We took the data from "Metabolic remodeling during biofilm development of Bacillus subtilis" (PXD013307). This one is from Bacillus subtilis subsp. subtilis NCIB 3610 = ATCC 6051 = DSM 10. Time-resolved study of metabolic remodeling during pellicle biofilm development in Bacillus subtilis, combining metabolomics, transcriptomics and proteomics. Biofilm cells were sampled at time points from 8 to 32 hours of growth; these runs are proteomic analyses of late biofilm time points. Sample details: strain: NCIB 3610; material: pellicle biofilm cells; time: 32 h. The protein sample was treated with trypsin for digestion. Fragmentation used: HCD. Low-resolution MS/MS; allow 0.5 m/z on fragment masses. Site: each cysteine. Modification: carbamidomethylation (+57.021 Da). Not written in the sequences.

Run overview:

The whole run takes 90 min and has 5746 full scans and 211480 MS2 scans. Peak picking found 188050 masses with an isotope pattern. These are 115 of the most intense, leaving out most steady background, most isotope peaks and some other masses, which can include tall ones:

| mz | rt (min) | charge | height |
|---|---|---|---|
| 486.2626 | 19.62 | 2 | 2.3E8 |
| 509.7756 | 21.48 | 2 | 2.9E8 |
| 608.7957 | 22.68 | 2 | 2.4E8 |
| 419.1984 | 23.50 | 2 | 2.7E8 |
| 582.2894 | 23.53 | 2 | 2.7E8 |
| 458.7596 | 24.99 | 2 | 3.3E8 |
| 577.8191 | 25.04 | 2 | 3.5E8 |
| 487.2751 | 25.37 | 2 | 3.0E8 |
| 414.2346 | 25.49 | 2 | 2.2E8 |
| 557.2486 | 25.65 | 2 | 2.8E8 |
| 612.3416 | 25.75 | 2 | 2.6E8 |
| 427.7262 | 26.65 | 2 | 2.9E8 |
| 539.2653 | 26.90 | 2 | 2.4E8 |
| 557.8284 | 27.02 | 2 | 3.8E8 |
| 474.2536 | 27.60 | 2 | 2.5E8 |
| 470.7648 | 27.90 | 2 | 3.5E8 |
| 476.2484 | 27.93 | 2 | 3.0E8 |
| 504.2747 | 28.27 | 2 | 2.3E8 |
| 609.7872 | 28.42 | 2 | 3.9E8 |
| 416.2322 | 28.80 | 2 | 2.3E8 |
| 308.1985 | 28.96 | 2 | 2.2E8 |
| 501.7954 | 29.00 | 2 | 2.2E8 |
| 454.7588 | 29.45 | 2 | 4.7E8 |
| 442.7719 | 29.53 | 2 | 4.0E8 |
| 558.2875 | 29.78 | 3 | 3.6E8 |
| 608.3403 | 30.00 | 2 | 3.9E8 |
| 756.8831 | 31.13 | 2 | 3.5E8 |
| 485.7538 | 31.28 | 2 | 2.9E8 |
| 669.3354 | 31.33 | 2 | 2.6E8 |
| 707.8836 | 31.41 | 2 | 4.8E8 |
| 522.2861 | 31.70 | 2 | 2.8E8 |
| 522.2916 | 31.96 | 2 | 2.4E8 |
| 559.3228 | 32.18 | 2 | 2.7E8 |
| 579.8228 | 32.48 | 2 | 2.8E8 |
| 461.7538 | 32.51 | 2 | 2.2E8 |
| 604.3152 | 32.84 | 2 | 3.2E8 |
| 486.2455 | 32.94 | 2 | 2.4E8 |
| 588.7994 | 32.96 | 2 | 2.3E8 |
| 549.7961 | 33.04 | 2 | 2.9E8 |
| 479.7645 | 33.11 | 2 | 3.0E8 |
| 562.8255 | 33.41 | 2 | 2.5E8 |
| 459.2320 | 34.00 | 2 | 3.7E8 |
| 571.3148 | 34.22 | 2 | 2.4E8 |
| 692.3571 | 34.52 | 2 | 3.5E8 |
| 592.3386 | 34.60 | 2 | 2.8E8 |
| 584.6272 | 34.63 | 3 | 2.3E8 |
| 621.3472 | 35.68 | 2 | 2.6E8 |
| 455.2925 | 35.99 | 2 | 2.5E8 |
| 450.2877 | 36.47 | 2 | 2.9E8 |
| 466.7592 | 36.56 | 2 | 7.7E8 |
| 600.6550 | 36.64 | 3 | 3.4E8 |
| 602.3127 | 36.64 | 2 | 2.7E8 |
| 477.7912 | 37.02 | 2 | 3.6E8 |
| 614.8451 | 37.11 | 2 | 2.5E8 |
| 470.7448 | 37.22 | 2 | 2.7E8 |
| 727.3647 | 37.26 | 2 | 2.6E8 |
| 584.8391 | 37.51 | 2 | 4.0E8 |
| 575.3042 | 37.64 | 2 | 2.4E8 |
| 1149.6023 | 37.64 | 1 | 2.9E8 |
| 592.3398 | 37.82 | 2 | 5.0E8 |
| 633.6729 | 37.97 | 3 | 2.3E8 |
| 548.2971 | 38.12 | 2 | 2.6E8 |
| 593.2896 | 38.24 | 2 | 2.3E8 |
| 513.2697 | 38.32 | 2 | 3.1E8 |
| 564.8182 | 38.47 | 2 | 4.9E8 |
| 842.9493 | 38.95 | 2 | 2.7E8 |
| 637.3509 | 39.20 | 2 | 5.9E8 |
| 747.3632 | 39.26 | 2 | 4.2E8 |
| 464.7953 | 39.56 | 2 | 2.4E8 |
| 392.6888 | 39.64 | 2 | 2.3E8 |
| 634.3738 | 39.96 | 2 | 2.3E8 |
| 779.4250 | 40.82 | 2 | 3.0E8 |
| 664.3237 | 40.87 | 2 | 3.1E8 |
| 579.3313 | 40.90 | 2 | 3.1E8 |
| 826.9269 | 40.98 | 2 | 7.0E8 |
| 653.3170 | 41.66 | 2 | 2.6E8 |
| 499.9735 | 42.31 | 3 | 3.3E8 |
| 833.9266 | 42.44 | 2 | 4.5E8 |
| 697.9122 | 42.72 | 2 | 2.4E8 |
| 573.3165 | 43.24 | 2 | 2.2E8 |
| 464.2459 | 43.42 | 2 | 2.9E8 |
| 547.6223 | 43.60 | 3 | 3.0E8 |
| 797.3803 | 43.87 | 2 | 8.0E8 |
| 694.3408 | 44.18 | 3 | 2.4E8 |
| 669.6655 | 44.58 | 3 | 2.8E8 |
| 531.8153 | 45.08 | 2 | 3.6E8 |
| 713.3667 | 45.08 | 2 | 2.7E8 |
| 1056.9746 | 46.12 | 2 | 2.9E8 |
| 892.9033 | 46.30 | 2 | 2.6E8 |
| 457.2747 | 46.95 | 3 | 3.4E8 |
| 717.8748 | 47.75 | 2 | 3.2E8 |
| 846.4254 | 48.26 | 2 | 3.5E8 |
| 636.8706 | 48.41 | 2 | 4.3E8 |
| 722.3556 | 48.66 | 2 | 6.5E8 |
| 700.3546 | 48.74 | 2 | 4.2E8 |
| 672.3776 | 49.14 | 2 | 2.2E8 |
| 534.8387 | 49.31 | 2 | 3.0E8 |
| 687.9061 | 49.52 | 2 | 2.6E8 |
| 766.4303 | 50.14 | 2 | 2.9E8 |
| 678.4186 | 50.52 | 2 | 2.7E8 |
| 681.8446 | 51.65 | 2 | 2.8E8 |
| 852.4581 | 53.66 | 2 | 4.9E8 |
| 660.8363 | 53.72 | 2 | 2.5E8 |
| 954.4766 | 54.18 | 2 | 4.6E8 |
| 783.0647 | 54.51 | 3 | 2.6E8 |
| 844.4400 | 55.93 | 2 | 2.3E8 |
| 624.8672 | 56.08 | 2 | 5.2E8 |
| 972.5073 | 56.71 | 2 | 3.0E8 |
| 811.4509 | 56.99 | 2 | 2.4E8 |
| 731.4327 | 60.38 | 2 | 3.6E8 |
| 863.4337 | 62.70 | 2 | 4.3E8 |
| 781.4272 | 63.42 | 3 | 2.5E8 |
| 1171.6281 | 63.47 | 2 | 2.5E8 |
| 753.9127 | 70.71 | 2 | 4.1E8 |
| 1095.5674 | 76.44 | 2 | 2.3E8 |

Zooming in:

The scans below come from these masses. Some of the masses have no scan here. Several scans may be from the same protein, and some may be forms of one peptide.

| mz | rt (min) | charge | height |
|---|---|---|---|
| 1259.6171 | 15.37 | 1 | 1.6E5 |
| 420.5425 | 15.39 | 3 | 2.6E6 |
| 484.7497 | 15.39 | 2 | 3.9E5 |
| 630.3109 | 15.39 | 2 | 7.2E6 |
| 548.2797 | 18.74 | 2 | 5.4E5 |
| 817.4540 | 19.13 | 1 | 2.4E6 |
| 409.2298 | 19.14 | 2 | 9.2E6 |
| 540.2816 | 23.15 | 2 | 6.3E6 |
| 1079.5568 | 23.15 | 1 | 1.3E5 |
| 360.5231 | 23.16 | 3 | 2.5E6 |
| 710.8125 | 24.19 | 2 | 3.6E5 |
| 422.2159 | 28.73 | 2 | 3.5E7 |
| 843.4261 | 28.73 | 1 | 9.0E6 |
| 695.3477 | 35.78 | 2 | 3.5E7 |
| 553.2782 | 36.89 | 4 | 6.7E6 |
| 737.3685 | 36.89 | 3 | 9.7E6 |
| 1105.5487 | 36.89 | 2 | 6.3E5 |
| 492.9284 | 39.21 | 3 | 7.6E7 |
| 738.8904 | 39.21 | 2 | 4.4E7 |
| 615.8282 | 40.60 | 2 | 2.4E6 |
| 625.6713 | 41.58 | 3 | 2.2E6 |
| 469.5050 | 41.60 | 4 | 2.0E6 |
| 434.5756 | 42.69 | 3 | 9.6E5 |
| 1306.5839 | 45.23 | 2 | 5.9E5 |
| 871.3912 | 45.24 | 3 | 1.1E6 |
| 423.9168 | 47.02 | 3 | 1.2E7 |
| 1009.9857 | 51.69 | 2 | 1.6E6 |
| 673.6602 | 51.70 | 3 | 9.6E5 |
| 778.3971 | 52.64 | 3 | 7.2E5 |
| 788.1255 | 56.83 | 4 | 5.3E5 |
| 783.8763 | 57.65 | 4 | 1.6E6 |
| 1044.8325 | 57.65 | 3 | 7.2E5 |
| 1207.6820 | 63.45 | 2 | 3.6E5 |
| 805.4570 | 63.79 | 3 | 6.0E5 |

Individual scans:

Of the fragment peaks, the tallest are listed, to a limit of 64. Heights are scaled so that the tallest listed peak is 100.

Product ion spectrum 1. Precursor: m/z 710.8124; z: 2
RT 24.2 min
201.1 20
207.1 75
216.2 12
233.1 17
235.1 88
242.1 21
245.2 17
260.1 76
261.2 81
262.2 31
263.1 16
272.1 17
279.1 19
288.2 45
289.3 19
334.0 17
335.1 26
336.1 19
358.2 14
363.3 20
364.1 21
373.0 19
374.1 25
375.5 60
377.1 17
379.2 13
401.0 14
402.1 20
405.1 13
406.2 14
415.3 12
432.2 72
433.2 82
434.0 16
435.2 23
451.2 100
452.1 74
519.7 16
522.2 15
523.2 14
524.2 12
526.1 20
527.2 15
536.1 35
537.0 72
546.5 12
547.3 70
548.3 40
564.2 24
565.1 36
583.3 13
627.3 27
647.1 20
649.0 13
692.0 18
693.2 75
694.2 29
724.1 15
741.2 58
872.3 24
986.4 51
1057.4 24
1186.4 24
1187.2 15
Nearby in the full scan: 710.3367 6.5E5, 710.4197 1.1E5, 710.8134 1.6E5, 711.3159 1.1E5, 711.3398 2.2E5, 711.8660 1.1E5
Ions assigned: 207.1 [a2]; 235.1 [b2]; 364.1 [b3]; 435.2 [b4]; 526.1 [y4]; 627.3 [y5]; 741.2 [y6]; 872.3 [y7]; 986.4 [y8]; 1057.4 [y9]; 1186.4 [y10]
Hits:
1. YAEANMNTYTSR (prob. 99%)

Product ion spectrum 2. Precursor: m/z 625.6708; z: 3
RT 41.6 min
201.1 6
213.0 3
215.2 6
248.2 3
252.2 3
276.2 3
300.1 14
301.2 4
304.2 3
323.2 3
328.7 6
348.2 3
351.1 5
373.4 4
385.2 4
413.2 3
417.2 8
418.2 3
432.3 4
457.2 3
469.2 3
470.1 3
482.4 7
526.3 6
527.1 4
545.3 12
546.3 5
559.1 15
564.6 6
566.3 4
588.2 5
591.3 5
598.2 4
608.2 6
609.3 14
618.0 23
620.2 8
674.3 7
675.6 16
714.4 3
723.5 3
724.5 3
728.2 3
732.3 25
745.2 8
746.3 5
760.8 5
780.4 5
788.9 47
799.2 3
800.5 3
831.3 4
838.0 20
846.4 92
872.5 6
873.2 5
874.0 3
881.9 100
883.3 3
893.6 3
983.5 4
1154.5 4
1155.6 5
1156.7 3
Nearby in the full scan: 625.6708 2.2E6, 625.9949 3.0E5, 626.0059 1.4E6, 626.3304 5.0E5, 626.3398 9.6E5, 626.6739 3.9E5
Ions assigned: 300.1 [b3]; 304.2 [y2]; 413.2 [b4]; 417.2 [y3]; 526.3 [b5]; 545.3 [y4]; 546.3 [y4 13C]; 609.3 [y10-NH3++ or y10-H2O++]; 618.0 [y10++]; 674.3 [y5]; 675.6 [y11++]; 732.3 [y12++]; 780.4 [b7-NH3]; 846.4 [y14++]; 881.9 [y15++]; 983.5 [b9]
Hits:
1. IADLLDRDAFAEKLER (prob. 99%)

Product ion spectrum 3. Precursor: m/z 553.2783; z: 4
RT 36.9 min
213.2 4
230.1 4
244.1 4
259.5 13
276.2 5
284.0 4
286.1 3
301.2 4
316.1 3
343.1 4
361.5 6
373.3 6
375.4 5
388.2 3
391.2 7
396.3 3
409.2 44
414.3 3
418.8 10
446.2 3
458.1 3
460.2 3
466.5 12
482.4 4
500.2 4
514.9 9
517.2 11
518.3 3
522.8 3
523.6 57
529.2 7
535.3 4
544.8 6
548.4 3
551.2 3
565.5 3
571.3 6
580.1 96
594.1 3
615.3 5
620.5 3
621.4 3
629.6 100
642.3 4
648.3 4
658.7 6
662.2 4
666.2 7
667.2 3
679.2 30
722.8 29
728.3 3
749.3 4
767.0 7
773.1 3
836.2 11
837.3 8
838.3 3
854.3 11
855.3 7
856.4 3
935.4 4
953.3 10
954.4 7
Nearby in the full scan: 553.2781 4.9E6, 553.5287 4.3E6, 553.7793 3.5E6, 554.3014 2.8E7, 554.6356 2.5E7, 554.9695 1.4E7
Ions assigned: 259.5 [y4++]; 388.2 [y3]; 391.2 [b3]; 409.2 [y7++]; 418.8 [b7-H2O++]; 466.5 [y8++]; 500.2 [y4-NH3]; 517.2 [y4]; 518.3 [y4 13C]; 523.6 [y9++]; 551.2 [b4]; 580.1 [y10++]; 629.6 [y11++]; 666.2 [b5]; 667.2 [b5 13C]; 679.2 [y12++ or b18+++]; 722.8 [y13++]; 728.3 [y6-NH3]; 749.3 [b6-H2O]; 836.2 [b7-H2O]; 854.3 [b7]; 855.3 [b7 13C]; 935.4 [b8-H2O]; 953.3 [b8]; 954.4 [b8 13C]
Hits:
1. KYVCDTSVVLNDALDEGRR (prob. 99%)

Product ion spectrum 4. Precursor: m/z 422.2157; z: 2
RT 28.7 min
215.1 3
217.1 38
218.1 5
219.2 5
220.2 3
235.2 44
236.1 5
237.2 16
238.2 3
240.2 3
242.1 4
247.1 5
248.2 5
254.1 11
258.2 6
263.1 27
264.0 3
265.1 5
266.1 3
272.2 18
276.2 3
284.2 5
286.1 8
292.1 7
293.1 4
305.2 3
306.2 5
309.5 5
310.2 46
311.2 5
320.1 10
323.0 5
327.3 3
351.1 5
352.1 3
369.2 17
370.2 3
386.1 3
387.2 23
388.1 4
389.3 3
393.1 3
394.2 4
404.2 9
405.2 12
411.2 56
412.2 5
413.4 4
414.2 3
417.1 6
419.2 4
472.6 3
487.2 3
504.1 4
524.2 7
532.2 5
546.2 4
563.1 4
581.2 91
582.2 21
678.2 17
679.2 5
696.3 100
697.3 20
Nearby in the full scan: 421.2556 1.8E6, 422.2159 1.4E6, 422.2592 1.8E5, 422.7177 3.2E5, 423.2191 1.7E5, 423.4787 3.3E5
Ions assigned: 235.2 [a2]; 263.1 [b2]; 310.2 [y2]; 320.1 [b3]; 394.2 [y3-NH3]; 405.2 [a4]; 411.2 [y3]; 412.2 [y3 13C]; 524.2 [y4]; 581.2 [y5]; 582.2 [y5 13C]; 696.3 [y6]
Hits:
1. FDGITYK (prob. 99%)

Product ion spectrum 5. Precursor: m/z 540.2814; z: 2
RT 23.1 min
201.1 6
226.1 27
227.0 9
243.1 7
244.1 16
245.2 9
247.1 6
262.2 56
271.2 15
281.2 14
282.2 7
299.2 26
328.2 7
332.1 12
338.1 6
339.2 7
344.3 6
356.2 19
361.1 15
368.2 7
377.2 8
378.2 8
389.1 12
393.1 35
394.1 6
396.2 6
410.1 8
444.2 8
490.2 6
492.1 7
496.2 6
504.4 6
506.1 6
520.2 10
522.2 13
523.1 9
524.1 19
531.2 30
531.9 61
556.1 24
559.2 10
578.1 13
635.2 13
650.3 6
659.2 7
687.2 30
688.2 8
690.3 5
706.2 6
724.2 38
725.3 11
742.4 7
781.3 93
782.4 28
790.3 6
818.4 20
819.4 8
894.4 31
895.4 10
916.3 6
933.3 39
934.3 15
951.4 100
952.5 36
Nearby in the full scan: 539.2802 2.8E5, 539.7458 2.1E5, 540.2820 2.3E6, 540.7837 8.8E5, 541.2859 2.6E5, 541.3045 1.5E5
Ions assigned: 244.1 [y2-H2O]; 262.2 [y2]; 271.2 [a3]; 281.2 [b3-H2O]; 299.2 [b3]; 328.2 [a4]; 338.1 [b4-H2O]; 339.2 [b4-NH3]; 356.2 [b4]; 393.1 [y3]; 394.1 [y3 13C]; 496.2 [a6]; 524.1 [b6]; 531.2 [precursor-H2O++]; 556.1 [y4]; 687.2 [b7]; 688.2 [b7 13C]; 706.2 [y6-H2O]; 724.2 [y6]; 725.3 [y6 13C]; 781.3 [y7]; 782.4 [y7 13C]; 790.3 [a8]; 818.4 [b8]; 819.4 [b8 13C]; 894.4 [y8]; 895.4 [y8 13C]; 916.3 [b9-NH3]; 933.3 [b9]; 951.4 [y9]; 952.5 [y9 13C]
Hits:
1. KGIGPAYMDK (prob. 99%)

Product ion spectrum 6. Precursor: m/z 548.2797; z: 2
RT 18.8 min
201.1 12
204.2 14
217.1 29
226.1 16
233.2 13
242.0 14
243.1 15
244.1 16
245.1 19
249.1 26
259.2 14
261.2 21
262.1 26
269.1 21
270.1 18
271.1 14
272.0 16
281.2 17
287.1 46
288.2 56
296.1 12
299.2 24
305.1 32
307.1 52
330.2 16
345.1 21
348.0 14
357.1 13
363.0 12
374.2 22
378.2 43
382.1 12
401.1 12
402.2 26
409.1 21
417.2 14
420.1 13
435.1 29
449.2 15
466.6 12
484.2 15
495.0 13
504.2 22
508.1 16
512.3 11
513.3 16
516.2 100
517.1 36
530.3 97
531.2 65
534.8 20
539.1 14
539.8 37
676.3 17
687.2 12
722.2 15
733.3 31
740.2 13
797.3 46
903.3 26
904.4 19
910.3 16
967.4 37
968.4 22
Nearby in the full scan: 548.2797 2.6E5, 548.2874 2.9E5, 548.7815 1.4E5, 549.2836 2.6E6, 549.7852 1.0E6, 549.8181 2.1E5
Compared with scan 5, the neutral mass is about 16.00 Da heavier. Recurring here: scan 5's b3, b7 and y2. Moved by the same mass: scan 5's y3 to 409.1, y6 to 740.2, y7 to 797.3, y8 to 910.3, y9 to 967.4.
Ions assigned: 244.1 [y2-H2O]; 245.1 [y2-NH3]; 262.1 [y2]; 281.2 [b3-H2O]; 299.2 [b3]; 409.1 [y3]; 484.2 [y9++]; 687.2 [b7]; 740.2 [y6]; 797.3 [y7]; 910.3 [y8]; 967.4 [y9]; 968.4 [y9 13C]
Hits:
1. KGIGPAYM(+15.99)DK (prob. 99%)

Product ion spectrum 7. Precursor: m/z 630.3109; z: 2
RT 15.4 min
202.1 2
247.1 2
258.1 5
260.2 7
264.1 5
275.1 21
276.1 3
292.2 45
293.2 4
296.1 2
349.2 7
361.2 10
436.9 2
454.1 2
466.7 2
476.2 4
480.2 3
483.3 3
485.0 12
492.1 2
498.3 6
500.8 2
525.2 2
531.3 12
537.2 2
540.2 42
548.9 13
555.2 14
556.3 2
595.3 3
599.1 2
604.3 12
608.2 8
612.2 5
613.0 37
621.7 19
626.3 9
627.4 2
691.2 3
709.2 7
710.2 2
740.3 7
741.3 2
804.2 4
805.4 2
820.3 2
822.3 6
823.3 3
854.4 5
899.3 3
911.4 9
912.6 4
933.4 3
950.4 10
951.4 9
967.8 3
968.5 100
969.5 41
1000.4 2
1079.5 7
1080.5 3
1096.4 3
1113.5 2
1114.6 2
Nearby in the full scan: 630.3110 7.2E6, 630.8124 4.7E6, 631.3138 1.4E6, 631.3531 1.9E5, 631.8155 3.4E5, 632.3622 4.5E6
Ions assigned: 260.2 [y2]; 264.1 [a2]; 275.1 [b2-NH3]; 292.2 [b2]; 349.2 [b3]; 361.2 [y3]; 480.2 [y4-H2O]; 485.0 [y10++]; 498.3 [y4]; 537.2 [y5-H2O]; 548.9 [y11++]; 555.2 [y5]; 556.3 [y5 13C]; 608.2 [y6-H2O]; 626.3 [y6]; 627.4 [y6 13C]; 740.3 [y7]; 741.3 [y7 13C]; 854.4 [y8]; 899.3 [b9]; 911.4 [y9]; 912.6 [y9 13C]; 950.4 [y10-H2O]; 968.5 [y10]; 969.5 [y10 13C]; 1000.4 [b10]; 1079.5 [y11-NH3]; 1080.5 [y11-NH3 13C]; 1113.5 [b11]; 1114.6 [b11 13C]
Hits:
1. YQGGNNAGHTIK (prob. 99%)

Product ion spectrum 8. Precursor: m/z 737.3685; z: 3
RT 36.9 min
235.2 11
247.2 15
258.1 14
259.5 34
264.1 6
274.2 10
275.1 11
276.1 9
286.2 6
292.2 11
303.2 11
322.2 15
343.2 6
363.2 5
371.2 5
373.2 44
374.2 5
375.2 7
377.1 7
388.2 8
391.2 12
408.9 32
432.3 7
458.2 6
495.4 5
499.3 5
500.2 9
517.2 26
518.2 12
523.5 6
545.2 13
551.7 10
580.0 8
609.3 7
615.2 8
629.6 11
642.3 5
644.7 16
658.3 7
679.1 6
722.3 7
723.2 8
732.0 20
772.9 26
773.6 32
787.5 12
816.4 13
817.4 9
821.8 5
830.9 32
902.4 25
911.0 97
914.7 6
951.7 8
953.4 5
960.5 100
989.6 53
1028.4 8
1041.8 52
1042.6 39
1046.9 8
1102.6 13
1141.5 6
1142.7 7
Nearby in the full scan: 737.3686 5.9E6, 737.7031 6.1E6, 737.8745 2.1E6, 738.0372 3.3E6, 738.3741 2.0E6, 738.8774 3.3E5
The same neutral mass as scan 3, in a different charge state and at about the same time. The peaks in common include that scan's y3, y4, y4++, y7++, y9++, y10++, y11++ and y13++.
Ions assigned: 259.5 [y4++]; 264.1 [a2]; 274.2 [b2-H2O]; 275.1 [b2-NH3]; 292.2 [b2]; 363.2 [a3]; 371.2 [y3-NH3]; 373.2 [b3-H2O or y6++]; 388.2 [y3]; 391.2 [b3]; 408.9 [y7++]; 499.3 [y4-H2O]; 500.2 [y4-NH3]; 517.2 [y4]; 518.2 [y4 13C]; 523.5 [y9++]; 580.0 [y10++]; 615.2 [y5-NH3]; 629.6 [y11++]; 679.1 [y12++]; 722.3 [y13++]; 772.9 [y14++]; 816.4 [y7]; 817.4 [y7 13C]; 830.9 [y15++]; 953.4 [b8]; 1028.4 [y9-NH3]; 1041.8 [y18++]; 1141.5 [y10-NH3]
Hits:
1. KYVCDTSVVLNDALDEGRR (prob. 99%)

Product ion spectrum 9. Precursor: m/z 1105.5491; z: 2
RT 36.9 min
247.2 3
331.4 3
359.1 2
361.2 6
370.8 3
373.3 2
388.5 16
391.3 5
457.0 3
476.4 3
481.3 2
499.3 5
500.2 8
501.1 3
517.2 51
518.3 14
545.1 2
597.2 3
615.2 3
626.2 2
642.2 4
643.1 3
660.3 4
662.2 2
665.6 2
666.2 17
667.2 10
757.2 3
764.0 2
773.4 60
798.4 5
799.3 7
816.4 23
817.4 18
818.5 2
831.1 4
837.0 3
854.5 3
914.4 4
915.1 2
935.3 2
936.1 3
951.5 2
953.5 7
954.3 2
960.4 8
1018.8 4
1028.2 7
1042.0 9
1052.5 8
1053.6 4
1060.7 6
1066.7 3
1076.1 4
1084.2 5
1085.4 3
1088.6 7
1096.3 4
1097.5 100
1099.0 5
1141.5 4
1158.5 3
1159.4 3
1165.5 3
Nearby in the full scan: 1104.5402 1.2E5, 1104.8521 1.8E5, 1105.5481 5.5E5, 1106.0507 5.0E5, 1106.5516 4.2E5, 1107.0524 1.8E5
The same neutral mass as scan 8, in a different charge state and at about the same time. Recurring here: that scan's b3, b8, y4 and y7.
Ions assigned: 391.3 [b3]; 499.3 [y4-H2O]; 500.2 [y4-NH3]; 501.1 [y4-NH3 13C]; 517.2 [y4]; 518.3 [y4 13C]; 666.2 [b5]; 667.2 [b5 13C]; 773.4 [y14++]; 798.4 [y7-H2O]; 816.4 [y7]; 914.4 [y8-NH3]; 935.3 [b8-H2O]; 953.5 [b8]; 954.3 [b8 13C]; 1052.5 [b9]; 1053.6 [b9 13C]; 1097.5 [precursor-NH3++]; 1158.5 [y10]; 1165.5 [b10]
Hits:
1. KYVCDTSVVLNDALDEGRR (prob. 99%)

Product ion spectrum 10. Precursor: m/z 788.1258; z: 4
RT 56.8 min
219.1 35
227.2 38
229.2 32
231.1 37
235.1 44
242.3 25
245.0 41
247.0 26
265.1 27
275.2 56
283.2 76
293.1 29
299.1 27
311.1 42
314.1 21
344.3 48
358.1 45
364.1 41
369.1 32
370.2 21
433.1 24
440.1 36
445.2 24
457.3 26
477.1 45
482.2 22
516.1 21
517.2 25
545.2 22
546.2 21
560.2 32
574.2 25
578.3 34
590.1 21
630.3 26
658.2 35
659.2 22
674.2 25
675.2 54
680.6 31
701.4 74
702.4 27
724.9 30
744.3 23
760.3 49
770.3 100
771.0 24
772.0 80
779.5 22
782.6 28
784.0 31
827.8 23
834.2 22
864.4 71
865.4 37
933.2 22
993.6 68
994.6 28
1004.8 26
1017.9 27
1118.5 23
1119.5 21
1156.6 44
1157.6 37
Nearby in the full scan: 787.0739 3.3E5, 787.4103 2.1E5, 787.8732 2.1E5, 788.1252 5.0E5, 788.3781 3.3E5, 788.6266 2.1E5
Ions assigned: 275.2 [y2]; 283.2 [a2]; 293.1 [b2-H2O]; 311.1 [b2]; 440.1 [b3]; 680.6 [b11++]; 701.4 [y6]; 702.4 [y6 13C]; 724.9 [y11++]; 782.6 [y12++]; 864.4 [y7]; 865.4 [y7 13C]; 993.6 [y8]; 994.6 [y8 13C]; 1017.9 [y16++]; 1156.6 [y9]; 1157.6 [y9 13C]
Hits:
1. M(+15.99)YETEGFKLEDILDEYYEYGQQIKK isolated at M+1 (prob. 98%)

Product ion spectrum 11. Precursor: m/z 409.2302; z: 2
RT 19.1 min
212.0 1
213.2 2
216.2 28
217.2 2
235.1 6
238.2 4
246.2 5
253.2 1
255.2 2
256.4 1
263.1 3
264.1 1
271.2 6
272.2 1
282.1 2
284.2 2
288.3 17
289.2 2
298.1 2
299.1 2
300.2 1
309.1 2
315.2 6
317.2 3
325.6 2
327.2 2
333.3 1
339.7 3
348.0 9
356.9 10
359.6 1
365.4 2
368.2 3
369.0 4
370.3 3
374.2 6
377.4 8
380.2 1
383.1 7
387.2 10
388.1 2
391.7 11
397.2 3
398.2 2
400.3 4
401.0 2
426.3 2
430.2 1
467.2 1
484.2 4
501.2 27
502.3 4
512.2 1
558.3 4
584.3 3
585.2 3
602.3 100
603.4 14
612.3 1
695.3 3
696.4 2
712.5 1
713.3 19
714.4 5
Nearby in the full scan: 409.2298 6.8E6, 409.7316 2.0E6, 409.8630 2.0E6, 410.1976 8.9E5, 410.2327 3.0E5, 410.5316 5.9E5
Ions assigned: 216.2 [b2]; 271.2 [y2-NH3]; 288.3 [y2]; 317.2 [b3]; 356.9 [y6-H2O++]; 370.3 [y3-NH3]; 387.2 [y3]; 388.1 [y3 13C]; 501.2 [y4]; 584.3 [y5-H2O]; 602.3 [y5]; 603.4 [y5 13C]; 713.3 [y6-NH3]; 714.4 [y6-NH3 13C]
Hits:
1. SQTNVLR (prob. 99%)

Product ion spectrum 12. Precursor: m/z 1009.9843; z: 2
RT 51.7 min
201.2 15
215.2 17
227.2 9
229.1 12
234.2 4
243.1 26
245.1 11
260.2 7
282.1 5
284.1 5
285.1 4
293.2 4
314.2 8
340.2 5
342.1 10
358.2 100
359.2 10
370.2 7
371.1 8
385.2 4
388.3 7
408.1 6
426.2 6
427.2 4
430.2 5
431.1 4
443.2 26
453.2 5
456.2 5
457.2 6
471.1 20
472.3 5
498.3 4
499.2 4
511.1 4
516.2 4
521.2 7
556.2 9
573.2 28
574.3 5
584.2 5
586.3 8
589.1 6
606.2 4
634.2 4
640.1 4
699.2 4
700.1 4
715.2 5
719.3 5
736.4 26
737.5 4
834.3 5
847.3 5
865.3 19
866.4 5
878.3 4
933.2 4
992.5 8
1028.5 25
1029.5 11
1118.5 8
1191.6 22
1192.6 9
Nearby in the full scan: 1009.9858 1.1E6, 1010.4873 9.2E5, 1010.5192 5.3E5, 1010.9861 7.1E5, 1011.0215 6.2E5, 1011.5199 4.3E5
Ions assigned: 215.2 [a2]; 243.1 [b2]; 260.2 [y2]; 340.2 [b3-H2O]; 358.2 [b3]; 359.2 [b3 13C]; 370.2 [y3-H2O]; 371.1 [y3-NH3]; 388.3 [y3]; 443.2 [a4]; 453.2 [b4-H2O]; 471.1 [b4]; 498.3 [y4-H2O]; 499.2 [y4-NH3]; 516.2 [y4]; 556.2 [a5 or y5-NH3]; 573.2 [y5]; 574.3 [y5 13C]; 584.2 [b5]; 699.2 [b6]; 719.3 [y6-NH3]; 736.4 [y6]; 737.5 [y6 13C]; 865.3 [y7]; 866.4 [y7 13C]; 1028.5 [y8]; 1029.5 [y8 13C]; 1191.6 [y9]; 1192.6 [y9 13C]
Hits:
1. LEDILDEYYEYGQQIK (prob. 99%)

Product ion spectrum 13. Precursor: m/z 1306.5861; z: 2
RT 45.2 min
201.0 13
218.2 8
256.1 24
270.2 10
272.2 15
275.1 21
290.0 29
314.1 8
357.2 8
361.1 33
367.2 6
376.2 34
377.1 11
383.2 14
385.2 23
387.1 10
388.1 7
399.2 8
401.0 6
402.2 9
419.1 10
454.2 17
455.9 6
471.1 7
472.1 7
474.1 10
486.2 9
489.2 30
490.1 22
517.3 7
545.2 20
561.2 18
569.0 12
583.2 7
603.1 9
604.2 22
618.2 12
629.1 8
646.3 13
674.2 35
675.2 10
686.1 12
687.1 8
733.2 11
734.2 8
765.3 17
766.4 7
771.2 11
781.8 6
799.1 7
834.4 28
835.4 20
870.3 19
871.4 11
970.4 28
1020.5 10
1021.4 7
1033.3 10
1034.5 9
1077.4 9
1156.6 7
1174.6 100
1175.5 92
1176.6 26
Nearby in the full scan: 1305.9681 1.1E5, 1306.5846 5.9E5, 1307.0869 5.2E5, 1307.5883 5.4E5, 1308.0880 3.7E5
Ions assigned: 218.2 [y2]; 256.1 [b3]; 275.1 [y3]; 357.2 [a4]; 367.2 [b4-H2O]; 376.2 [y4]; 377.1 [y4 13C]; 385.2 [b4]; 471.1 [y5-H2O]; 472.1 [y5-NH3]; 489.2 [y5]; 517.3 [a5]; 545.2 [b5]; 604.2 [y6]; 646.3 [a6]; 674.2 [b6]; 675.2 [b6 13C]; 733.2 [y7]; 771.2 [b7]; 834.4 [y8]; 870.3 [b8]; 871.4 [b8 13C]; 1020.5 [y9]; 1021.4 [y9 13C]; 1033.3 [b9]; 1077.4 [y10]; 1156.6 [y11-H2O]; 1174.6 [y11]; 1175.5 [y11 13C]
Hits:
1. ALAECEPVYEEM(+15.99)PGWTEDITGAK (prob. 99%)

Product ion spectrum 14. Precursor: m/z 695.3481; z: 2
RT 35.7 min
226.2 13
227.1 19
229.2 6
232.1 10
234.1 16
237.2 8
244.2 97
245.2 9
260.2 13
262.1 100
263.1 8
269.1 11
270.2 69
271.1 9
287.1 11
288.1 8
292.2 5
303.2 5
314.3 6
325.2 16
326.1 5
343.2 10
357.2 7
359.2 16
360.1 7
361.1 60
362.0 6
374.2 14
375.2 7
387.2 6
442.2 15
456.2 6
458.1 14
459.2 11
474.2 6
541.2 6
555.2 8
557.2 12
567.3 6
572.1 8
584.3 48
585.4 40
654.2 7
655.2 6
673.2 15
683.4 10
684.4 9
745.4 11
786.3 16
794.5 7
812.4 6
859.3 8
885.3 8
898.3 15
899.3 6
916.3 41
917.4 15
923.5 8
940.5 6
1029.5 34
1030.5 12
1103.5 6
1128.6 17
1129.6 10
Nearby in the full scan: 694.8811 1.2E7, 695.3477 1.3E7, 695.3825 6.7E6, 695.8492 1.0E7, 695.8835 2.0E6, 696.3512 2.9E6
Ions assigned: 227.1 [y2-NH3]; 234.1 [a2]; 244.2 [y2]; 262.1 [b2]; 343.2 [b3-H2O]; 359.2 [y3]; 361.1 [b3]; 362.0 [b3 13C]; 456.2 [b4-H2O]; 458.1 [y4]; 474.2 [b4]; 557.2 [y5]; 745.4 [y7]; 859.3 [y8]; 916.3 [y9]; 917.4 [y9 13C]; 1029.5 [y10]; 1030.5 [y10 13C]; 1128.6 [y11]; 1129.6 [y11 13C]
Hits:
1. TCVIGNGMVVDPK (prob. 99%)

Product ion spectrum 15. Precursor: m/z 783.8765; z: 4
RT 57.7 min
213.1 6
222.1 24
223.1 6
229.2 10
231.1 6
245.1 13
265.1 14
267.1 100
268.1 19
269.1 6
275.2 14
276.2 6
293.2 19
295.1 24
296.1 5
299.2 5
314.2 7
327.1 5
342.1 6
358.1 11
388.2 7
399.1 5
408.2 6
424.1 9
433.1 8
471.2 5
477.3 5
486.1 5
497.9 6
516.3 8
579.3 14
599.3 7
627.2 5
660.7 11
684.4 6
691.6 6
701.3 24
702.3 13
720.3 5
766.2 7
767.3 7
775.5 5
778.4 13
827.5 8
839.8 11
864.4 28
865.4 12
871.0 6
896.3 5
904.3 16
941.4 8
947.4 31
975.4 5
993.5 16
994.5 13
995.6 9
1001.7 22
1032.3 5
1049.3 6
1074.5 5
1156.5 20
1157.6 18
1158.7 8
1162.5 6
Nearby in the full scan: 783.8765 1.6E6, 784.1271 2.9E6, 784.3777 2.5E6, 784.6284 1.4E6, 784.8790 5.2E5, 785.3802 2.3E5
Ions assigned: 267.1 [a2]; 275.2 [y2]; 295.1 [b2]; 388.2 [y3]; 424.1 [b3]; 516.3 [y4]; 684.4 [y6-NH3]; 701.3 [y6]; 702.3 [y6 13C]; 864.4 [y7]; 865.4 [y7 13C]; 993.5 [y8]; 994.5 [y8 13C]; 1156.5 [y9]; 1157.6 [y9 13C]
Hits:
1. MYETEGFKLEDILDEYYEYGQQIKK (prob. 99%)

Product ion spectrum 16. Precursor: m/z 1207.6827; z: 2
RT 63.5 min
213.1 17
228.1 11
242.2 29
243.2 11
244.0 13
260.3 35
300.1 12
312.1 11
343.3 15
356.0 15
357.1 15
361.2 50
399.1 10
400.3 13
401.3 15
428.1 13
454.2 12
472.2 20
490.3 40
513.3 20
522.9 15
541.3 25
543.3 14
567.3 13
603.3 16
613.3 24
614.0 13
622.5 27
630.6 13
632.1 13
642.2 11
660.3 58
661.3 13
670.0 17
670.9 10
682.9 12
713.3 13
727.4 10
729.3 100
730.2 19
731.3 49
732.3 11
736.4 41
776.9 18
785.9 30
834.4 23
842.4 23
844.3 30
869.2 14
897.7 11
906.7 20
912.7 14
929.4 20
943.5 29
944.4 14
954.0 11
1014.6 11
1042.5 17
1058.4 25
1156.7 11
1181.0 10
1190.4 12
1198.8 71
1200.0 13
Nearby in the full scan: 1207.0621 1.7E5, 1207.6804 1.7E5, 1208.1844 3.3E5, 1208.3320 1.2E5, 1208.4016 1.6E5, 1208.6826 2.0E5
Ions assigned: 228.1 [a2]; 242.2 [y2-H2O]; 260.3 [y2]; 361.2 [y3]; 400.3 [b4]; 472.2 [y4-H2O]; 490.3 [y4]; 513.3 [b5]; 603.3 [y5]; 660.3 [y6]; 661.3 [y6 13C]; 713.3 [y7-H2O]; 729.3 [b7]; 730.2 [b7 13C]; 731.3 [y7]; 732.3 [y7 13C]; 736.4 [b14++]; 785.9 [b15++]; 842.4 [b8]; 844.3 [y8]; 929.4 [b9]; 943.5 [y9]; 944.4 [y9 13C]; 1014.6 [a10]; 1042.5 [b10]; 1058.4 [y10]; 1156.7 [b11]; 1198.8 [precursor-H2O++]
Hits:
1. RVSGITDLSLNSIDVLAGIETLK (prob. 99%)

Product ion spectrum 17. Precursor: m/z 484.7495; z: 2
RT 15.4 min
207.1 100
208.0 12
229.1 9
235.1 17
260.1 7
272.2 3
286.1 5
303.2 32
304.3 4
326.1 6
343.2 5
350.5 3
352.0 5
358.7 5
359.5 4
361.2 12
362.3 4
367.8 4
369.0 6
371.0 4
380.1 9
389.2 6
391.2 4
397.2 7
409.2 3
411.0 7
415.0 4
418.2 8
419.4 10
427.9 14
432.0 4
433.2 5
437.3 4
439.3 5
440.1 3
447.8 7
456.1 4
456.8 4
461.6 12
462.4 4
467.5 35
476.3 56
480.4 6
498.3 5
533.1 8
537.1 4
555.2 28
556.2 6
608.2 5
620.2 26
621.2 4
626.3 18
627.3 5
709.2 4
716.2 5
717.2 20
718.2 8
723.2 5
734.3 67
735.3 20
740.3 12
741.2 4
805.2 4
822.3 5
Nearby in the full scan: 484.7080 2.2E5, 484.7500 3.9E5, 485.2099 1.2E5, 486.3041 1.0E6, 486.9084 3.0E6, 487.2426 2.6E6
Relative to scan 7, the neutral mass is about 291.12 Da lighter. The two peak together, so the shorter may have broken off the longer in the ion source. Shared peaks include scan 7's y2, y3, y4, y5, y6 and y7. Moved by the same mass: scan 7's b9 to 608.2 (b7 here), b10 to 709.2 (b8 here), b11 to 822.3 (b9 here).
Ions assigned: 229.1 [b3]; 260.1 [y2]; 326.1 [b4-NH3]; 361.2 [y3]; 427.9 [y8++]; 498.3 [y4]; 555.2 [y5]; 556.2 [y5 13C]; 608.2 [b7]; 626.3 [y6]; 627.3 [y6 13C]; 709.2 [b8]; 740.3 [y7]; 741.2 [y7 13C]; 805.2 [b9-NH3]; 822.3 [b9]
Hits:
1. GGNNAGHTIK (prob. 99%)

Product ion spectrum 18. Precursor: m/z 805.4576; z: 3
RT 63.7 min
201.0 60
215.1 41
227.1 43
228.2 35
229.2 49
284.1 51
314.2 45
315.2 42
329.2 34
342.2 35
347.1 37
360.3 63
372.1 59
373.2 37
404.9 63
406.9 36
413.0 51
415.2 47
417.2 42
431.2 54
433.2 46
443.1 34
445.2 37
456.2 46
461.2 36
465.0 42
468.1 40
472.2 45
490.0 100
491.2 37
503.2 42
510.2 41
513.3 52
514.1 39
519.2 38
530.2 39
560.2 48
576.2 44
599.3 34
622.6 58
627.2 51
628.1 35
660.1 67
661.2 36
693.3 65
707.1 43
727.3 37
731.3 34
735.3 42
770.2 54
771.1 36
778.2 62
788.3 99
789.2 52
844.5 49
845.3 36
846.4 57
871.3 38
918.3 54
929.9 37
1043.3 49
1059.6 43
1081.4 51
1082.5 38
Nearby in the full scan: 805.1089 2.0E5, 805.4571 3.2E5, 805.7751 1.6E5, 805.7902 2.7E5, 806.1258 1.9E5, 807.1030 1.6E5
The same neutral mass as scan 16, at another charge and at about the same time. The peaks in common include that scan's b5, y4, y6, y7 and y8.
Ions assigned: 490.0 [y4]; 491.2 [y4 13C]; 513.3 [b5]; 622.6 [b12++]; 660.1 [y6]; 661.2 [y6 13C]; 731.3 [y7]; 844.5 [y8]
Hits:
1. RVSGITDLSLNSIDVLAGIETLK (prob. 90%)

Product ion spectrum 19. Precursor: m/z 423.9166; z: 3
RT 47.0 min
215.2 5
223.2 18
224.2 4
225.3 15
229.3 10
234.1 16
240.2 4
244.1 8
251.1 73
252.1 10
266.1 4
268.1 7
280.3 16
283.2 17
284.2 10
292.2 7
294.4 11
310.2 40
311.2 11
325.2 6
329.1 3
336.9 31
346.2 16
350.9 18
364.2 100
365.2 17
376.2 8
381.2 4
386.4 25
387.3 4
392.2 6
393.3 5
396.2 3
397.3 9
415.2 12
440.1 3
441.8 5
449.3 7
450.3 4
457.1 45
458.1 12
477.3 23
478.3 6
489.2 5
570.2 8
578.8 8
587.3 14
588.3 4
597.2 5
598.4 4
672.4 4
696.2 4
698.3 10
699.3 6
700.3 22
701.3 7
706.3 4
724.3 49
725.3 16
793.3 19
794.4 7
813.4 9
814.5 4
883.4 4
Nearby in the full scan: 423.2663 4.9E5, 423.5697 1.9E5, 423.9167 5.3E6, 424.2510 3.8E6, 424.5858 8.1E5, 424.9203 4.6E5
Ions assigned: 223.2 [a2]; 229.3 [y3++]; 251.1 [b2]; 310.2 [y2]; 346.2 [b3-H2O]; 350.9 [b7++]; 364.2 [b3]; 365.2 [b3 13C]; 386.4 [y10+++]; 397.3 [y7++]; 440.1 [y3-NH3]; 457.1 [y3]; 458.1 [y3 13C]; 477.3 [b4]; 478.3 [b4 13C]; 570.2 [y4]; 578.8 [y10++]; 696.2 [y6]; 700.3 [b7]; 701.3 [b7 13C]; 793.3 [y7]; 794.4 [y7 13C]; 813.4 [b8]; 814.5 [b8 13C]
Hits:
1. LHLIPS(-18.01)GIFYK (prob. 85%)

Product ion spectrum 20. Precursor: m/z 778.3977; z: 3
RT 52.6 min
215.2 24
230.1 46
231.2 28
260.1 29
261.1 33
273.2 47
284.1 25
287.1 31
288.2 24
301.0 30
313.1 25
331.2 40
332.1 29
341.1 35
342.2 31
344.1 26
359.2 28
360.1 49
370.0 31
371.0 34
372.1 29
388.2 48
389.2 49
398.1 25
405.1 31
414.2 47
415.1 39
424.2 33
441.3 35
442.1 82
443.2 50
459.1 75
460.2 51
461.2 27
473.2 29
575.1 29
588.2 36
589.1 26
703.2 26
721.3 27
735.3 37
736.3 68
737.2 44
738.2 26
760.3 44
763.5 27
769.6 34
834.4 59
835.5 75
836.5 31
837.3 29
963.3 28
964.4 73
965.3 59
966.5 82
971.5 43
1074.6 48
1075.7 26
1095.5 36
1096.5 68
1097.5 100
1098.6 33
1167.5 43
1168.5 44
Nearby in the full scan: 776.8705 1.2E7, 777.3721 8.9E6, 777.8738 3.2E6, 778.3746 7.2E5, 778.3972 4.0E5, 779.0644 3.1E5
Ions assigned: no assignments
Hits: no reliable match

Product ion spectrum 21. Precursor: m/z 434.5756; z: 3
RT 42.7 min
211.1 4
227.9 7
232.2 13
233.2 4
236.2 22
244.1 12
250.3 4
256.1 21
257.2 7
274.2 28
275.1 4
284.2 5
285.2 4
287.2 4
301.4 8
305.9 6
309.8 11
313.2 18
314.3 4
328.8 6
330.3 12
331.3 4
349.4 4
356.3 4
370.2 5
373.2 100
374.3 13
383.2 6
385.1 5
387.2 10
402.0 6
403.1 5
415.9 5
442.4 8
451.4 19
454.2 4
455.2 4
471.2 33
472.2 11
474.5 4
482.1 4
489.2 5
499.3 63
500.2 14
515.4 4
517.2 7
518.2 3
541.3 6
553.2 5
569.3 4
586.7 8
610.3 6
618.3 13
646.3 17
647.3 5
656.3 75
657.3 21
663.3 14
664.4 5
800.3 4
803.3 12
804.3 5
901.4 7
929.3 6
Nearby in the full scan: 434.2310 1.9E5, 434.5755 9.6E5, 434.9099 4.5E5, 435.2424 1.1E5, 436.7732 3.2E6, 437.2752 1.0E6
Ions assigned: 256.1 [b2]; 274.2 [y2]; 313.2 [b3]; 328.8 [y6++]; 373.2 [y3]; 374.3 [y3 13C]; 454.2 [y4-H2O]; 455.2 [y4-NH3]; 471.2 [a4]; 472.2 [y4]; 482.1 [b4-NH3]; 499.3 [b4]; 500.2 [b4 13C]; 541.3 [y5]; 646.3 [b5]; 647.3 [b5 13C]; 656.3 [y6]; 657.3 [y6 13C]; 803.3 [y7]; 804.3 [y7 13C]; 929.3 [b8]
Hits:
1. RVGWFDS(-18.01)VVVR (prob. 65%)
2. RVGWFD(-18.01)SVVVR (prob. 20%)
Positional isomers that this scan does not fully resolve.

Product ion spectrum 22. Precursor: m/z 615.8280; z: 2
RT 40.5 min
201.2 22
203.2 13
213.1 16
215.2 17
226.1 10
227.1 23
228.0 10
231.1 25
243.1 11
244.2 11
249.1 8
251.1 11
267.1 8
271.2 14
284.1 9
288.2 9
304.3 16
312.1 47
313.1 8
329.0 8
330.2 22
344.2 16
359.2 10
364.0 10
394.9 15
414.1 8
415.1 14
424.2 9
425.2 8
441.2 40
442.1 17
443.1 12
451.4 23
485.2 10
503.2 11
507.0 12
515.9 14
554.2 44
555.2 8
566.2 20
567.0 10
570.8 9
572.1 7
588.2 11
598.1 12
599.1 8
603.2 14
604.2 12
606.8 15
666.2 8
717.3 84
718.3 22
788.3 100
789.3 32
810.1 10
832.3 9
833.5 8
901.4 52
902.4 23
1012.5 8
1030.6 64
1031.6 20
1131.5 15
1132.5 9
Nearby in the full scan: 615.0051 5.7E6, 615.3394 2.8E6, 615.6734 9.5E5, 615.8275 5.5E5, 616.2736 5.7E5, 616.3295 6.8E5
Ions assigned: 201.2 [b2]; 304.3 [y2]; 312.1 [b3-H2O]; 330.2 [b3]; 359.2 [y5++]; 394.9 [y6++]; 415.1 [a4]; 424.2 [y3-NH3]; 441.2 [y3]; 451.4 [y7++]; 515.9 [y8++]; 554.2 [y4]; 555.2 [y4 13C]; 566.2 [y9++]; 606.8 [precursor-H2O++]; 717.3 [y5]; 718.3 [y5 13C]; 788.3 [y6]; 789.3 [y6 13C]; 901.4 [y7]; 902.4 [y7 13C]; 1012.5 [y8-H2O]; 1030.6 [y8]; 1031.6 [y8 13C]; 1131.5 [y9]; 1132.5 [y9 13C]
Hits:
1. VTELAYLHER (prob. 99%)

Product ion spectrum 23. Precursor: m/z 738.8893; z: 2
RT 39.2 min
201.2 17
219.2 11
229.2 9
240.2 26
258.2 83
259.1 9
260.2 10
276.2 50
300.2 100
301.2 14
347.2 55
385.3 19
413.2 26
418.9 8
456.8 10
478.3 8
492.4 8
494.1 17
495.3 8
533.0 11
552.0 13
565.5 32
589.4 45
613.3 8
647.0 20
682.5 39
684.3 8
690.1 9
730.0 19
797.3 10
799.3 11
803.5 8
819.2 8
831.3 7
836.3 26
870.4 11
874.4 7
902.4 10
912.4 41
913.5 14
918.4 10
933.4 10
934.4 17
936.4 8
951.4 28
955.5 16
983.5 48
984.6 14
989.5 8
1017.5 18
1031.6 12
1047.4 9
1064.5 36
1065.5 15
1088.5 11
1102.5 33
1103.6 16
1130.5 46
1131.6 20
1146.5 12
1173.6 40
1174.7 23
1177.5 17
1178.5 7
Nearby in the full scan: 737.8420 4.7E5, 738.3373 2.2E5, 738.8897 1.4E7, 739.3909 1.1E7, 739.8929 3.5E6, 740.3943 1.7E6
Against scan 2, the neutral mass is about 398.23 Da lighter. Recurring here: that scan's b3, b4 and b9. Shifted by that mass, divided by the ion's charge: that scan's y5 to 276.2 (y2 here), y10++ to 418.9 (y7++ here), y12++ to 533.0 (y9++ here), y14++ to 647.0 (y11++ here), y15++ to 682.5 (y12++ here).
Ions assigned: 276.2 [y2]; 300.2 [b3]; 347.2 [y3]; 385.3 [a4]; 413.2 [b4]; 418.9 [y7++]; 456.8 [b8++]; 492.4 [b9++]; 494.1 [y4]; 533.0 [y9++]; 589.4 [y10++]; 613.3 [a6]; 647.0 [y11++]; 682.5 [y12++]; 730.0 [precursor-H2O++]; 797.3 [b7]; 819.2 [y7-NH3]; 836.3 [y7]; 912.4 [b8]; 913.5 [b8 13C]; 933.4 [y8-H2O]; 934.4 [y8-NH3]; 951.4 [y8]; 955.5 [a9]; 983.5 [b9]; 984.6 [b9 13C]; 1047.4 [y9-NH3]; 1064.5 [y9]; 1065.5 [y9 13C]; 1130.5 [b10]; 1131.6 [b10 13C]; 1177.5 [y10]; 1178.5 [y10 13C]
Hits:
1. IADLLDRDAFAEK (prob. 99%)

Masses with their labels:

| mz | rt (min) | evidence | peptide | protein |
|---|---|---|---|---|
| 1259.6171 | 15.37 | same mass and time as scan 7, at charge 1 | YQGGNNAGHTIK | purA |
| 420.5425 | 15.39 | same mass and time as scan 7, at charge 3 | YQGGNNAGHTIK | purA |
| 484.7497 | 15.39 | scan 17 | GGNNAGHTIK | purA |
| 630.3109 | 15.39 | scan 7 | YQGGNNAGHTIK | purA |
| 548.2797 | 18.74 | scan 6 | KGIGPAYM(+15.99)DK | purA |
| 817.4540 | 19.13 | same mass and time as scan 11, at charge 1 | SQTNVLR | purA |
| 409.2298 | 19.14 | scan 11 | SQTNVLR | purA |
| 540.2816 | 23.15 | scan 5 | KGIGPAYMDK | purA |
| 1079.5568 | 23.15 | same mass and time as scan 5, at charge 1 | KGIGPAYMDK | purA |
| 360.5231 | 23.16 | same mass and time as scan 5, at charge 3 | KGIGPAYMDK | purA |
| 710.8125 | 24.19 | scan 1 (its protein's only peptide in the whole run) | YAEANMNTYTSR | zpdA (rests on one peptide) |
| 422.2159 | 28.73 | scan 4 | FDGITYK | purA |
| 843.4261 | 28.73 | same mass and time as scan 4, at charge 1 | FDGITYK | purA |
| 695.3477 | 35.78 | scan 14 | TCVIGNGMVVDPK | purA |
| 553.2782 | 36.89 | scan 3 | KYVCDTSVVLNDALDEGRR | purA |
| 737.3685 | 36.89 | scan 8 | KYVCDTSVVLNDALDEGRR | purA |
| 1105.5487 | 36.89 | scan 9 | KYVCDTSVVLNDALDEGRR | purA |
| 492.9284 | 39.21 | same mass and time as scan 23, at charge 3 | IADLLDRDAFAEK | purA |
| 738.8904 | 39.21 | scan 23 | IADLLDRDAFAEK | purA |
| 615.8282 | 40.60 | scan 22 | VTELAYLHER | purA |
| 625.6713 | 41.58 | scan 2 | IADLLDRDAFAEKLER | purA |
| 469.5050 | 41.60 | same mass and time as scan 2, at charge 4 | IADLLDRDAFAEKLER | purA |
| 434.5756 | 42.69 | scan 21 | RVGWFDS(-18.01)VVVR (site uncertain) | purA |
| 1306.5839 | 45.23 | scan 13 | ALAECEPVYEEM(+15.99)PGWTEDITGAK | purA |
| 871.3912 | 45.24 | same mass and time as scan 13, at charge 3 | ALAECEPVYEEM(+15.99)PGWTEDITGAK | purA |
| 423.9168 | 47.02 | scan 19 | LHLIPS(-18.01)GIFYK | purA |
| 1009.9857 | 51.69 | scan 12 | LEDILDEYYEYGQQIK | purA |
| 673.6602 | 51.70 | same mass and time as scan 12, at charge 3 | LEDILDEYYEYGQQIK | purA |
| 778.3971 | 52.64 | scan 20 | unassigned | - |
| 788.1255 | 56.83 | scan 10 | M(+15.99)YETEGFKLEDILDEYYEYGQQIKK isolated at M+1 | purA |
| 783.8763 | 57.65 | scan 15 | MYETEGFKLEDILDEYYEYGQQIKK | purA |
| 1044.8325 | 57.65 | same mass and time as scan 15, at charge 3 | MYETEGFKLEDILDEYYEYGQQIKK | purA |
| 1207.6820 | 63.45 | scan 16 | RVSGITDLSLNSIDVLAGIETLK | purA |
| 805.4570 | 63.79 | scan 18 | RVSGITDLSLNSIDVLAGIETLK | purA |

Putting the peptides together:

- Scans 2, 3, 4, 5, 6, 7, 8, 9, 10, 11, 12, 13, 14, 15, 16, 17, 18, 19, 21, 22 and 23: 16 peptides of Adenylosuccinate synthetase (purA, P29726). These scans cover residues 33-62, 65-77, 80-89, 130-139, 147-162, 174-216, 305-315, 319-341, 362-384 and 418-424 of its 430 residues.